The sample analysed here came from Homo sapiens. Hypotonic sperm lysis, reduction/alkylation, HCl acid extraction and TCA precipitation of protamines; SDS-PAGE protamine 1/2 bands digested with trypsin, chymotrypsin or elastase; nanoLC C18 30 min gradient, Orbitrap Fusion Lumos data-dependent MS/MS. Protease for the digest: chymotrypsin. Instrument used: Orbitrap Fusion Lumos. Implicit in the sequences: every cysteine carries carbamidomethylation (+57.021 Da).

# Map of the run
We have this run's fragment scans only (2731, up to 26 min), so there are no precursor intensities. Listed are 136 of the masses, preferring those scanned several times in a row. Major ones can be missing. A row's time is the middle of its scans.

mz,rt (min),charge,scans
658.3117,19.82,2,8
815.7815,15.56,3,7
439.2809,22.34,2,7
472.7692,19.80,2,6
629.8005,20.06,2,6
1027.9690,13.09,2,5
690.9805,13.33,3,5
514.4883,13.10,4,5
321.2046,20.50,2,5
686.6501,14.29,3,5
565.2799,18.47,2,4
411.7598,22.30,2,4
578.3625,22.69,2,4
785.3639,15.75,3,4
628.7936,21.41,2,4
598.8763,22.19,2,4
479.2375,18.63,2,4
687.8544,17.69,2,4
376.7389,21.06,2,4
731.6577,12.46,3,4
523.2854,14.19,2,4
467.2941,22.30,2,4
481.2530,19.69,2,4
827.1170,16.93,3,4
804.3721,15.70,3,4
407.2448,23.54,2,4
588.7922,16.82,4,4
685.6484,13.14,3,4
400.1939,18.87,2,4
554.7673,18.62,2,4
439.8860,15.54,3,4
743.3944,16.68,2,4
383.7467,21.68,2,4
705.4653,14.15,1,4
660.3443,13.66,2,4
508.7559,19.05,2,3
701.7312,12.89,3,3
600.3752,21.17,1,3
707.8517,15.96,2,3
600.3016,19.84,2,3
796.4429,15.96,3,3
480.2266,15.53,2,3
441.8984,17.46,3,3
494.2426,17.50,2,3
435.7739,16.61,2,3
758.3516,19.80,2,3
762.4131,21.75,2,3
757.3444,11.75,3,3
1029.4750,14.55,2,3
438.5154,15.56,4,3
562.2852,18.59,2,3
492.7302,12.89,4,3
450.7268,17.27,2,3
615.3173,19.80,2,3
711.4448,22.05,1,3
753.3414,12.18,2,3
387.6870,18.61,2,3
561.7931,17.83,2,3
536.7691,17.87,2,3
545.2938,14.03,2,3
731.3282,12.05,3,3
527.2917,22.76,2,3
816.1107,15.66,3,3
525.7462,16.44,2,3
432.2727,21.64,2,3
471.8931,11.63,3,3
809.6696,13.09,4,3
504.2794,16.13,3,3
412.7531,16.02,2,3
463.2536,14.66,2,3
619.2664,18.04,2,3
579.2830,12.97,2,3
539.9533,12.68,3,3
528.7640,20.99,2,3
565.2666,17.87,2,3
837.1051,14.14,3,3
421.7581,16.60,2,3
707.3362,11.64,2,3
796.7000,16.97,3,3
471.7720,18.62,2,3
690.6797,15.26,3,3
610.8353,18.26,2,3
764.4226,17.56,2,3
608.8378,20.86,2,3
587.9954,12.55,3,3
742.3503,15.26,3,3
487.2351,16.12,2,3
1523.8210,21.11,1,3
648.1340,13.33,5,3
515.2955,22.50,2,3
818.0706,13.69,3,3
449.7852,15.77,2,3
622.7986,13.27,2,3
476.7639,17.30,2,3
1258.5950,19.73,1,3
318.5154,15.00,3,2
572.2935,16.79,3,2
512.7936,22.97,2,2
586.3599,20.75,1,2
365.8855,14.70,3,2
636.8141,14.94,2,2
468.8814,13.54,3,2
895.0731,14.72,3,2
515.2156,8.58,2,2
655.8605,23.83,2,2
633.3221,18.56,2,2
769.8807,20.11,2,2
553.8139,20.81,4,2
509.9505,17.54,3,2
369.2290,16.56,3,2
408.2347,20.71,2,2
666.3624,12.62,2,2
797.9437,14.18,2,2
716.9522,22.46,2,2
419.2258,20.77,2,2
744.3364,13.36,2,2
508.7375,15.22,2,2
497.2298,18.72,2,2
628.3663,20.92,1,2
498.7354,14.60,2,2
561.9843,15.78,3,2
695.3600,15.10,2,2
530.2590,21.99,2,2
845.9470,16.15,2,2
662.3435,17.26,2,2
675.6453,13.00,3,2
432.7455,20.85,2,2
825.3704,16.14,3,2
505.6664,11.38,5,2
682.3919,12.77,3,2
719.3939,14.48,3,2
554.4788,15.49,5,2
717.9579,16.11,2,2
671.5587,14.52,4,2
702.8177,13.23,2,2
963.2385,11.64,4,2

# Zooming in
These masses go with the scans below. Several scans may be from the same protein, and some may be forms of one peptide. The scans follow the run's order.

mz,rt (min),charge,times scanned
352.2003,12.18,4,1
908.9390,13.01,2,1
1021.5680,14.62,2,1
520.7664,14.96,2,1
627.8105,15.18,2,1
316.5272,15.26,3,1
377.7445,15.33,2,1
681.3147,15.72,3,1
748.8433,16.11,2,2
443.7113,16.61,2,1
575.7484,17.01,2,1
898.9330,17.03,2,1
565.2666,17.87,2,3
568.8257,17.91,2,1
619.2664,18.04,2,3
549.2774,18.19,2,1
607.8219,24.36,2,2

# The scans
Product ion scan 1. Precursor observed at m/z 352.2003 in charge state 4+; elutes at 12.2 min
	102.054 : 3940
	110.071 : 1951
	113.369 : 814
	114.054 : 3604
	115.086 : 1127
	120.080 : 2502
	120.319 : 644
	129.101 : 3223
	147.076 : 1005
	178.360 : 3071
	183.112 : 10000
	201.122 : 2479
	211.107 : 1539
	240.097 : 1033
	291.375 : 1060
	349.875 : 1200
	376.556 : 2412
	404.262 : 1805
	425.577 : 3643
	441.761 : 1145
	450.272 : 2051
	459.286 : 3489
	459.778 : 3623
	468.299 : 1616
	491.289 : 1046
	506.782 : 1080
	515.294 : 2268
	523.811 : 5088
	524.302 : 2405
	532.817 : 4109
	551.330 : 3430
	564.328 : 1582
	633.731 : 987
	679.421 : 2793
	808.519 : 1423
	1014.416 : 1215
Putative peptide: (+42.01)-AEVEQKKKRTF
Confidence in the match: very high
From: Small ribosomal subunit protein uS19 (RPS15, P62841)
Labelled peaks:
mz,ion
102.054,imm E
114.054,b1
120.080,imm F
404.262,y6++
459.286,y7-H2O++
459.778,y7-NH3++
468.299,y7++
523.811,y8-H2O++
524.302,y8-NH3++
532.817,y8++
551.330,y4
679.421,y5

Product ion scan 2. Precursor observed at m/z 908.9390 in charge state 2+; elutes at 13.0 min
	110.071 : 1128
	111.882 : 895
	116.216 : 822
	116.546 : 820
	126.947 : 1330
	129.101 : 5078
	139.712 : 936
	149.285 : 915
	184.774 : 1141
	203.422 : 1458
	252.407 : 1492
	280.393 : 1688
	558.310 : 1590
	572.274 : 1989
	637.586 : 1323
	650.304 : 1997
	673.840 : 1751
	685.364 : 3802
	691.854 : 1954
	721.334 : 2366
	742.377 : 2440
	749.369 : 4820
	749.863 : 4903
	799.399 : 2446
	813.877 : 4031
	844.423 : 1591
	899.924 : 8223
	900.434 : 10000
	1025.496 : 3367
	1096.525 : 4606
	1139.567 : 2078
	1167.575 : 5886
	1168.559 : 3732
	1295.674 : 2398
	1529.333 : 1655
Putative peptide: ESRAQLGGPEAAKSDETA
Confidence in the match: very high
From: Heat shock protein beta-1 (HSPB1, P04792)
Labelled peaks:
mz,ion
572.274,b5
650.304,y6
685.364,b6
691.854,b14++
721.334,y7
742.377,b7
749.369,b15++
749.863,b15++ M+1
799.399,b8
813.877,b16++
844.423,y17++
899.924,p-H2O++
900.434,p-NH3++
1025.496,b10
1096.525,b11
1167.575,b12
1295.674,b13

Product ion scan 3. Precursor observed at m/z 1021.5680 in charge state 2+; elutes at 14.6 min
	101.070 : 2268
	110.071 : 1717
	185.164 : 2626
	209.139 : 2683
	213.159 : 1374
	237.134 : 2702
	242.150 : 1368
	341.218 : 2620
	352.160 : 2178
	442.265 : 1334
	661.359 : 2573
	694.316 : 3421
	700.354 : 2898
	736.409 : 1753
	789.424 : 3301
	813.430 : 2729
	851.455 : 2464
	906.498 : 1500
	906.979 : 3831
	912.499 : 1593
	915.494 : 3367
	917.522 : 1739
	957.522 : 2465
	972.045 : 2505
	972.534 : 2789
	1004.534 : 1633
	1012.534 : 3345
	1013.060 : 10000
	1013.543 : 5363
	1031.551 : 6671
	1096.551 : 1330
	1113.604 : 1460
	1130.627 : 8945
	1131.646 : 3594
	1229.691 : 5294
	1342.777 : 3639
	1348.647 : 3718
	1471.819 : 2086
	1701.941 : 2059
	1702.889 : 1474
Putative peptide: VLQTEELVVNKQQRETK
Confidence in the match: very high
From: Semenogelin-2 (SEMG2, Q02383)
Labelled peaks:
mz,ion
101.070,imm Q
185.164,a2
213.159,b2
242.150,internal LQ
341.218,b3
442.265,b4
661.359,y5
700.354,b6
736.409,y12++
789.424,y6
813.430,b7
851.455,y14++
906.498,y15-H2O++
906.979,y15-NH3++
912.499,b8
915.494,y15++
917.522,y7
972.045,y16++
1013.060,p-NH3++
1013.543,y8-H2O
1031.551,y8
1113.604,y9-NH3
1130.627,y9
1229.691,y10
1342.777,y11
1471.819,y12
1701.941,y14

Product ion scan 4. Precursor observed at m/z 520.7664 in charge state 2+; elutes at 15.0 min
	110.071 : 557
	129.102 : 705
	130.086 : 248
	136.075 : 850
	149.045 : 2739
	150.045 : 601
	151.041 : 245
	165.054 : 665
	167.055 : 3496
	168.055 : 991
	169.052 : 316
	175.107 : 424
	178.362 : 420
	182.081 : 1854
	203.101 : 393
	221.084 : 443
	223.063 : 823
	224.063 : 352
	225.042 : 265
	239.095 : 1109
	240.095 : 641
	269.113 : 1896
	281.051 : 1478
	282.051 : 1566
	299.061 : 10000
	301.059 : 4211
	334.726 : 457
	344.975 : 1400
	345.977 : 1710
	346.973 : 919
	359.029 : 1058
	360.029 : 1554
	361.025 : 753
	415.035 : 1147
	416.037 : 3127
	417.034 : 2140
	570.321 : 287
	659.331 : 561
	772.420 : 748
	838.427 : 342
Putative peptide: TTGKEAALSY
Confidence in the match: high
From: Phospholipase A2, membrane associated (PLA2G2A, P14555)
Labelled peaks:
mz,ion
136.075,imm Y
175.107,a2
182.081,y1
203.101,b2
269.113,y2
659.331,b7
772.420,b8
838.427,y8

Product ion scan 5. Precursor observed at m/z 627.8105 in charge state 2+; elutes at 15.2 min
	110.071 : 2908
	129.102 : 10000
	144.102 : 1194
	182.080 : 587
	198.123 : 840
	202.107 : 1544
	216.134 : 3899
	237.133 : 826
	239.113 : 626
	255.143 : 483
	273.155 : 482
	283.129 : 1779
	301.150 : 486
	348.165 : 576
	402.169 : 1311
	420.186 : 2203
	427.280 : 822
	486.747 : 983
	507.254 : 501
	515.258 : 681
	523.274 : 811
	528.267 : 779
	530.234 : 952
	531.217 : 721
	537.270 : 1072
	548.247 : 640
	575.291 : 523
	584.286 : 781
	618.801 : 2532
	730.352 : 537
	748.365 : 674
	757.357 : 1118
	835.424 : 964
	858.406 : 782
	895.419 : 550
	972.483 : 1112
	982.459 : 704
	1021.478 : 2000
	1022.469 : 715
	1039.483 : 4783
Putative peptide: SKGSFSIQHTY
Confidence in the match: very high
From: Semenogelin-2 (SEMG2, Q02383)
Labelled peaks:
mz,ion
110.071,imm H
182.080,y1
198.123,b2-H2O
216.134,b2
239.113,internal HT
255.143,b3-H2O
273.155,b3
283.129,y2
402.169,y3-H2O
420.186,y3
486.747,b9++
507.254,b5
528.267,b10-H2O++
530.234,y4-H2O
531.217,y4-NH3
537.270,b10++
548.247,y4
575.291,y10-H2O++
584.286,y10++
618.801,p-H2O++
730.352,y6-H2O
748.365,y6
835.424,b8
895.419,y7
972.483,b9
982.459,y8
1021.478,y9-H2O
1022.469,y9-NH3
1039.483,y9

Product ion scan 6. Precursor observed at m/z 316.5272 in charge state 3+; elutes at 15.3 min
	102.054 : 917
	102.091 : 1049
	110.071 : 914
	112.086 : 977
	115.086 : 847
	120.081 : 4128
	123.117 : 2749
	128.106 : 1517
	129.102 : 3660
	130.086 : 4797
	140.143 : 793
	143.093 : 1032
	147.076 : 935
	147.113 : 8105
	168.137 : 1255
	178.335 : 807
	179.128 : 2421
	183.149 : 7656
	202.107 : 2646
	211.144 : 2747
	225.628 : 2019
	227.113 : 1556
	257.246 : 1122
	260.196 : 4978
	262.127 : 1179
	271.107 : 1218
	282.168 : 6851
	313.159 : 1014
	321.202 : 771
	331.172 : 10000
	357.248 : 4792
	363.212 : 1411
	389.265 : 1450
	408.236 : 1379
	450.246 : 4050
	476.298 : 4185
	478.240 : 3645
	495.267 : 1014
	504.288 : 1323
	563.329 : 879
Putative peptide: SSRFIPLK
Confidence in the match: very high
From: Small ribosomal subunit protein uS19 (RPS15, P62841)
Labelled peaks:
mz,ion
112.086,imm R-NH3
120.081,imm F
129.102,y1-H2O
130.086,y1-NH3
147.076,a2
147.113,y1
179.128,y3++
183.149,internal IP-CO
211.144,internal IP
260.196,y2
313.159,b3-H2O
331.172,b3
357.248,y3
450.246,a4
478.240,b4
504.288,internal SRFI

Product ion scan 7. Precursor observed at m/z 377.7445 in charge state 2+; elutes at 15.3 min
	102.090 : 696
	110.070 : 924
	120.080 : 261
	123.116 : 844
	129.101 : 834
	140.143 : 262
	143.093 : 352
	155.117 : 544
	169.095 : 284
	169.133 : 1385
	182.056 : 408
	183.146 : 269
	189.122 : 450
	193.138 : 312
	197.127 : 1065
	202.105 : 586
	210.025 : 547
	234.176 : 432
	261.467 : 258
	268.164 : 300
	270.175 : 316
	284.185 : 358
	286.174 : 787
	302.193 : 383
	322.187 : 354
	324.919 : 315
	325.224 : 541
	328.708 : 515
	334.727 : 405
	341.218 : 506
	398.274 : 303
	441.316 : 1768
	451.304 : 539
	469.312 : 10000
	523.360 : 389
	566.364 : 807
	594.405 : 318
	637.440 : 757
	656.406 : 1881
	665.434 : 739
Putative peptide: KVGLAPVA
Confidence in the match: very high
From: Pepsin A (PGA, P00791, Sus scrofa), a common contaminant
Labelled peaks:
mz,ion
169.095,internal AP
169.133,internal PV-CO
189.122,y2
197.127,internal PV
268.164,b3-NH3
286.174,y3
341.218,internal VGLA
398.274,b4
441.316,a5
451.304,b5-H2O
469.312,b5
566.364,b6
637.440,a7
665.434,b7

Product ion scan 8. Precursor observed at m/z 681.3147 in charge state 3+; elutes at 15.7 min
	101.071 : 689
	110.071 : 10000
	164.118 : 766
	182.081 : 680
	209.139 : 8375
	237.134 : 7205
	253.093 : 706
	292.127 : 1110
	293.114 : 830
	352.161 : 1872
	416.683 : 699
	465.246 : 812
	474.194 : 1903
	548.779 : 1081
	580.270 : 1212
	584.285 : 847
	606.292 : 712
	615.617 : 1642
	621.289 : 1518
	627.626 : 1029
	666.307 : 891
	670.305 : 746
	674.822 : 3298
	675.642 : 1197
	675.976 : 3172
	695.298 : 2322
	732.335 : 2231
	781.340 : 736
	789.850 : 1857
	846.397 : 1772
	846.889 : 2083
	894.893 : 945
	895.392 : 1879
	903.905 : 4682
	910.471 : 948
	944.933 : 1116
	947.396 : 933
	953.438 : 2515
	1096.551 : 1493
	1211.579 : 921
Putative peptide: HVDINDHDWTRKSQQY
Confidence in the match: high
From: Semenogelin-2 (SEMG2, Q02383)
Labelled peaks:
mz,ion
101.071,imm Q
110.071,imm H
182.081,y1
209.139,a2
237.134,b2
253.093,internal DH
292.127,y2-H2O
293.114,y2-NH3
352.161,b3
465.246,b4
548.779,y8++
606.292,y9++
666.307,y10-NH3++
674.822,y10++
675.642,p-NH3+++
732.335,y11++
894.893,y14-NH3++
895.392,y14-NH3++ M+1
910.471,y7
1096.551,y8
1211.579,y9

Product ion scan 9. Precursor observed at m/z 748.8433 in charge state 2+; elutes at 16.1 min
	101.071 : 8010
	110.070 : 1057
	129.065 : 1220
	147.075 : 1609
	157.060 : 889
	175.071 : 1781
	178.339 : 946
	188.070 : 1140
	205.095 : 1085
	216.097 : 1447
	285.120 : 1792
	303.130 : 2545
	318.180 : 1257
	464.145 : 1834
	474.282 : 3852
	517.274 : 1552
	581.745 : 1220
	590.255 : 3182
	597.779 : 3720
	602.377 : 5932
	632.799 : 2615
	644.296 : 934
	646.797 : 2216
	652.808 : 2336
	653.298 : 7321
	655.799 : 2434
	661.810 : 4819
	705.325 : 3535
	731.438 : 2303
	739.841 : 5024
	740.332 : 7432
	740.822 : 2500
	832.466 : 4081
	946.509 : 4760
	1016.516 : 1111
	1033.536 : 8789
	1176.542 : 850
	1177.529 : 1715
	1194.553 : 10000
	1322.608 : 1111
Putative peptide: SSQCSN(+0.98)TEKRLW
Confidence in the match: high
From: Semenogelin-2 (SEMG2, Q02383)
Labelled peaks:
mz,ion
101.071,imm Q
147.075,a2
157.060,b2-H2O
175.071,b2
205.095,y1
216.097,internal SQ
285.120,b3-H2O
303.130,b3
318.180,y2
464.145,internal CSN(+0.98)T
474.282,y3
581.745,b10-NH3++
590.255,b10++
597.779,y9++
602.377,y4
646.797,b11++
652.808,y10-H2O++
653.298,y10-NH3++
661.810,y10++
705.325,y11++
739.841,p-H2O++
740.332,p-NH3++
832.466,y6
1016.516,y8-H2O
1176.542,y9-H2O
1177.529,y9-NH3
1194.553,y9
1322.608,y10

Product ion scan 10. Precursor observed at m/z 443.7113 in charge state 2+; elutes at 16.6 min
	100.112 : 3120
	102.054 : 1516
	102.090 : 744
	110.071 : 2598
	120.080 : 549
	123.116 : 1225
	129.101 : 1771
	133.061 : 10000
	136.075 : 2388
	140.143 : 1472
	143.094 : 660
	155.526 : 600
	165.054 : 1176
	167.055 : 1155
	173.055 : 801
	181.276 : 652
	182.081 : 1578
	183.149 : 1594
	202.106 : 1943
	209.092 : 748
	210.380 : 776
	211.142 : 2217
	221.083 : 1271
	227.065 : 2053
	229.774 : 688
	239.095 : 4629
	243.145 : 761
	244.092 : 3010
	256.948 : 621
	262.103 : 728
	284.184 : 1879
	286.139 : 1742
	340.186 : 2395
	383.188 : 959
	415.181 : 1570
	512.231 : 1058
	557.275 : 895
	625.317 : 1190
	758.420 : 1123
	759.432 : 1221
Putative peptide: IGDEPLEN
Confidence in the match: very high
From: Pepsin A (PGA, P00791, Sus scrofa), a common contaminant
Labelled peaks:
mz,ion
102.054,imm E
133.061,y1
244.092,y2-H2O
262.103,y2
286.139,b3
340.186,internal EPL
415.181,b4
512.231,b5
625.317,b6

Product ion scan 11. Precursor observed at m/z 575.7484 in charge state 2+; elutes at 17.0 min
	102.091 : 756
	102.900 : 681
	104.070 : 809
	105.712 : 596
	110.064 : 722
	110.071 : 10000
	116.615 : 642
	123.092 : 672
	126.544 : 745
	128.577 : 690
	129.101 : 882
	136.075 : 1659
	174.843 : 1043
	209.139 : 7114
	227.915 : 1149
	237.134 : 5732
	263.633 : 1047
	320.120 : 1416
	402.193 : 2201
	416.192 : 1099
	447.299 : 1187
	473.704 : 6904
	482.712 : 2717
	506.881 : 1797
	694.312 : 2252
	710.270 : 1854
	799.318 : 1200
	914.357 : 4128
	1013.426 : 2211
Putative peptide: HVDINDHDW
Confidence in the match: very high
From: Semenogelin-2 (SEMG2, Q02383)
Labelled peaks:
mz,ion
110.071,imm H
209.139,a2
237.134,b2
320.120,y2
416.192,b7++
473.704,b8++
694.312,b6
914.357,y7
1013.426,y8

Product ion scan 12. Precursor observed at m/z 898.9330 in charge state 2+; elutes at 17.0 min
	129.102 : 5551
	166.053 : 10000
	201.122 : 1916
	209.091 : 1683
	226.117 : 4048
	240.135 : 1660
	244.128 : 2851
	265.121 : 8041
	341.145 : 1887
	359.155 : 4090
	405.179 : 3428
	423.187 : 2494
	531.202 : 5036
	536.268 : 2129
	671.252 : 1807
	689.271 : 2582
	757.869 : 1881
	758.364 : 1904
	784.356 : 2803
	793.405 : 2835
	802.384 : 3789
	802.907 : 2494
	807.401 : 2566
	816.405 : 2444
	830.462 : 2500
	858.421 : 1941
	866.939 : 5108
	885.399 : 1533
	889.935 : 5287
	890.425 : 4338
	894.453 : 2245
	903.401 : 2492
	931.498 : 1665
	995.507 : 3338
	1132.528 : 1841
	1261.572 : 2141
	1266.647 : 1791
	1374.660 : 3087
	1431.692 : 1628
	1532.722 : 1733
Putative peptide: DKDGDGTITTKELGTVM(+15.99)
Confidence in the match: very high
From: Calmodulin-1 (CALM1, P0DP23)
Labelled peaks:
mz,ion
166.053,y1
201.122,y2-CH4SO
226.117,b2-H2O
244.128,b2
265.121,y2
341.145,b3-H2O
359.155,b3
405.179,y4-H2O
423.187,y4
531.202,b5
536.268,y5
671.252,b7-H2O
689.271,b7
757.869,b15-H2O++
758.364,b15-NH3++
784.356,b8-H2O
793.405,y7
807.401,b16-H2O++
816.405,b16++
830.462,y8-CH4SO
885.399,b9-H2O
889.935,p-H2O++
890.425,p-NH3++
894.453,y8
903.401,b9
995.507,y9
1132.528,b11
1261.572,b12
1266.647,y12
1374.660,b13
1431.692,b14
1532.722,b15

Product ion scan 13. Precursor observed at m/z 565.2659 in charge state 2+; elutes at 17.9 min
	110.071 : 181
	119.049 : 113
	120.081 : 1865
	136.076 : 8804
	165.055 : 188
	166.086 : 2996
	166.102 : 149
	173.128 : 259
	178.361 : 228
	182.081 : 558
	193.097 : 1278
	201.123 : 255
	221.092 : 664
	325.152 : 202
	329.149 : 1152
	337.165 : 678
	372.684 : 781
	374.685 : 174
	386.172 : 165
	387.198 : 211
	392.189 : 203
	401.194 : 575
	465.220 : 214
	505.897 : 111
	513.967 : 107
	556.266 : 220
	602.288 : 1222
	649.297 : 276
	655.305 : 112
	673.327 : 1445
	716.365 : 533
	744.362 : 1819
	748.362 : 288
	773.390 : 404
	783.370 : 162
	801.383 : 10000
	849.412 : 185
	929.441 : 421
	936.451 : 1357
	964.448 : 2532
Putative peptide: RVSGSDAAGYF
Confidence in the match: very high
From: Testis-specific H1 histone (H1-7, Q75WM6)
Labelled peaks:
mz,ion
120.081,imm F
136.076,imm Y
166.086,y1
193.097,internal GY-CO
221.092,internal GY
329.149,y2
337.165,b7++
372.684,b8++
386.172,y3
392.189,b9-H2O++
401.194,b9++
556.266,p-H2O++
602.288,b6
673.327,b7
716.365,a8
744.362,b8
773.390,a9
783.370,b9-H2O
801.383,b9
936.451,a10
964.448,b10

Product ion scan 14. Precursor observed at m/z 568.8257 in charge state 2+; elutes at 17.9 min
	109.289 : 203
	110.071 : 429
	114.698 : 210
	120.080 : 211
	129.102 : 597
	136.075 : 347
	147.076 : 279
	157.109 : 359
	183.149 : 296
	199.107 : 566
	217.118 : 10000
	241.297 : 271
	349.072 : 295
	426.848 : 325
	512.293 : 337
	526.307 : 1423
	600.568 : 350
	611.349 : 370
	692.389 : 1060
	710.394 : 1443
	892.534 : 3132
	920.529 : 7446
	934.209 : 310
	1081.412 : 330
Putative peptide: RGNVVPSPLPT
Confidence in the match: moderate
From: Calcium-regulated heat-stable protein 1 (CARHSP1, Q9Y2V2), if the peptide is right
Labelled peaks:
mz,ion
199.107,y2-H2O
217.118,y2
526.307,b5
692.389,b7-H2O
710.394,b7
892.534,a9
920.529,b9

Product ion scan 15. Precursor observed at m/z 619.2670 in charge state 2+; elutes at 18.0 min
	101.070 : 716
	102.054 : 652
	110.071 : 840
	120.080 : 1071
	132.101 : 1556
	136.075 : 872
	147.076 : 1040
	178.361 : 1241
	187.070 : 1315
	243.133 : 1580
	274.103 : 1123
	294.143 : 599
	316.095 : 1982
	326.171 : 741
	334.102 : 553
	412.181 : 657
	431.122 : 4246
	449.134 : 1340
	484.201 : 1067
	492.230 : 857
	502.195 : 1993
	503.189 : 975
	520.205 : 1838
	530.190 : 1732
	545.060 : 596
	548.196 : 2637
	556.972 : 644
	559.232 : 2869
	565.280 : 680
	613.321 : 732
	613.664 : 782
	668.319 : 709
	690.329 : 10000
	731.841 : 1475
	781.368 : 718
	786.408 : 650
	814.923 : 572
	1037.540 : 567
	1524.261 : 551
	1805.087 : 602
Putative peptide: EGM(+15.99)DVPTSSGEL
Confidence in the match: high
From: Pepsin A (PGA, P00791, Sus scrofa), a common contaminant
Labelled peaks:
mz,ion
102.054,a1
132.101,y1
187.070,b2
243.133,y2-H2O
274.103,internal SGE
316.095,b3-H2O
334.102,b3
431.122,b4-H2O
449.134,b4
484.201,b5-CH4SO
492.230,y5
520.205,a5
530.190,b5-H2O
548.196,b5
559.232,internal PTSSGE
690.329,y7

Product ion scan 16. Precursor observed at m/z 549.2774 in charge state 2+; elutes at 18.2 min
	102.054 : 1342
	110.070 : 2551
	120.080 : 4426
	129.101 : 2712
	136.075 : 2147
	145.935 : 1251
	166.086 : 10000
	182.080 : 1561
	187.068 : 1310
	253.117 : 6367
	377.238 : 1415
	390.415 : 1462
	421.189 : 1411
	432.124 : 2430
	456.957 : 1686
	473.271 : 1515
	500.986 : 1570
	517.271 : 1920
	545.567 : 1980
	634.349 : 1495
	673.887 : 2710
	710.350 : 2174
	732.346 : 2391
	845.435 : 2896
Putative peptide: KDVSQSSISF
Confidence in the match: high
From: Semenogelin-2 (SEMG2, Q02383)
Labelled peaks:
mz,ion
120.080,imm F
166.086,y1
253.117,y2
732.346,b7
845.435,b8

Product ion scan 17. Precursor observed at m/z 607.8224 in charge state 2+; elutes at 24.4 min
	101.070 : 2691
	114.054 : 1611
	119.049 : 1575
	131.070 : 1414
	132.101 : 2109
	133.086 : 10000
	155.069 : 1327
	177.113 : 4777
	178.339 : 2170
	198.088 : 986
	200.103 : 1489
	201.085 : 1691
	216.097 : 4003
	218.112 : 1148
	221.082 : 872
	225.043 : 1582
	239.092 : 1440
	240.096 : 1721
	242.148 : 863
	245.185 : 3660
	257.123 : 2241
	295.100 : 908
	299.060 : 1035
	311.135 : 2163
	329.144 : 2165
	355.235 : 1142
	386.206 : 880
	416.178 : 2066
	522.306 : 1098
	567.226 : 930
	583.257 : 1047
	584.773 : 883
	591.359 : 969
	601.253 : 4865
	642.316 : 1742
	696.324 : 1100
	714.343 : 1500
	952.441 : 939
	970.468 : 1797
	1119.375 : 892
Putative peptide: (+42.01)-ASQSQGIQQLL
Confidence in the match: very high
From: V-type proton ATPase subunit G 1 (ATP6V1G1, O75348) (or a close relative)
Labelled peaks:
mz,ion
101.070,imm Q
114.054,b1
132.101,y1
201.085,b2
245.185,y2
311.135,b3-H2O
329.144,b3
355.235,y3-H2O
416.178,b4
583.257,b6-H2O
601.253,b6
696.324,b7-H2O
714.343,b7
952.441,b9-H2O
970.468,b9

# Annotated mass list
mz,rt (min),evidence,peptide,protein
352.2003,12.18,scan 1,(+42.01)-AEVEQKKKRTF,RPS15
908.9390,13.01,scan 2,ESRAQLGGPEAAKSDETA,HSPB1
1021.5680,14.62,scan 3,VLQTEELVVNKQQRETK,SEMG2
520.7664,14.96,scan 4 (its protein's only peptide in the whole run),TTGKEAALSY,PLA2G2A (rests on one peptide)
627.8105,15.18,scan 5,SKGSFSIQHTY,SEMG2
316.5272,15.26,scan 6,SSRFIPLK,RPS15
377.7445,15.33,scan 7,KVGLAPVA,"PGA of Sus scrofa, a contaminant"
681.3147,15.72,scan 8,HVDINDHDWTRKSQQY,SEMG2
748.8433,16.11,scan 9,SSQCSN(+0.98)TEKRLW,SEMG2
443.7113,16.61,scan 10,IGDEPLEN,"PGA of Sus scrofa, a contaminant"
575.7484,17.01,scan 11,HVDINDHDW,SEMG2
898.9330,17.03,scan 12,DKDGDGTITTKELGTVM(+15.99),CALM1
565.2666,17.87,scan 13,RVSGSDAAGYF,H1-7
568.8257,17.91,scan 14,RGNVVPSPLPT (uncertain),"CARHSP1, if the peptide is right"
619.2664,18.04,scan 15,EGM(+15.99)DVPTSSGEL,"PGA of Sus scrofa, a contaminant"
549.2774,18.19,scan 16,KDVSQSSISF,SEMG2
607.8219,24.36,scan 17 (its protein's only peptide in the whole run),(+42.01)-ASQSQGIQQLL,ATP6V1G1 (or a close relative) (rests on one peptide)

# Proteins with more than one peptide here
- Scans 1 and 6: 2 peptides of Small ribosomal subunit protein uS19 (RPS15, P62841). These scans cover residues 2-12 and 138-145 of its 145 residues.
- Scans 3, 5, 8, 9, 11 and 16: 6 peptides of Semenogelin-2 (SEMG2, Q02383). These scans cover residues 59-85, 156-167, 195-211 and 487-496 of its 582 residues.
- Scans 7, 10 and 15: 3 peptides of Pepsin A (PGA, P00791, Sus scrofa), a common contaminant. These scans cover residues 60-67, 346-357 and 378-385 of its 385 residues.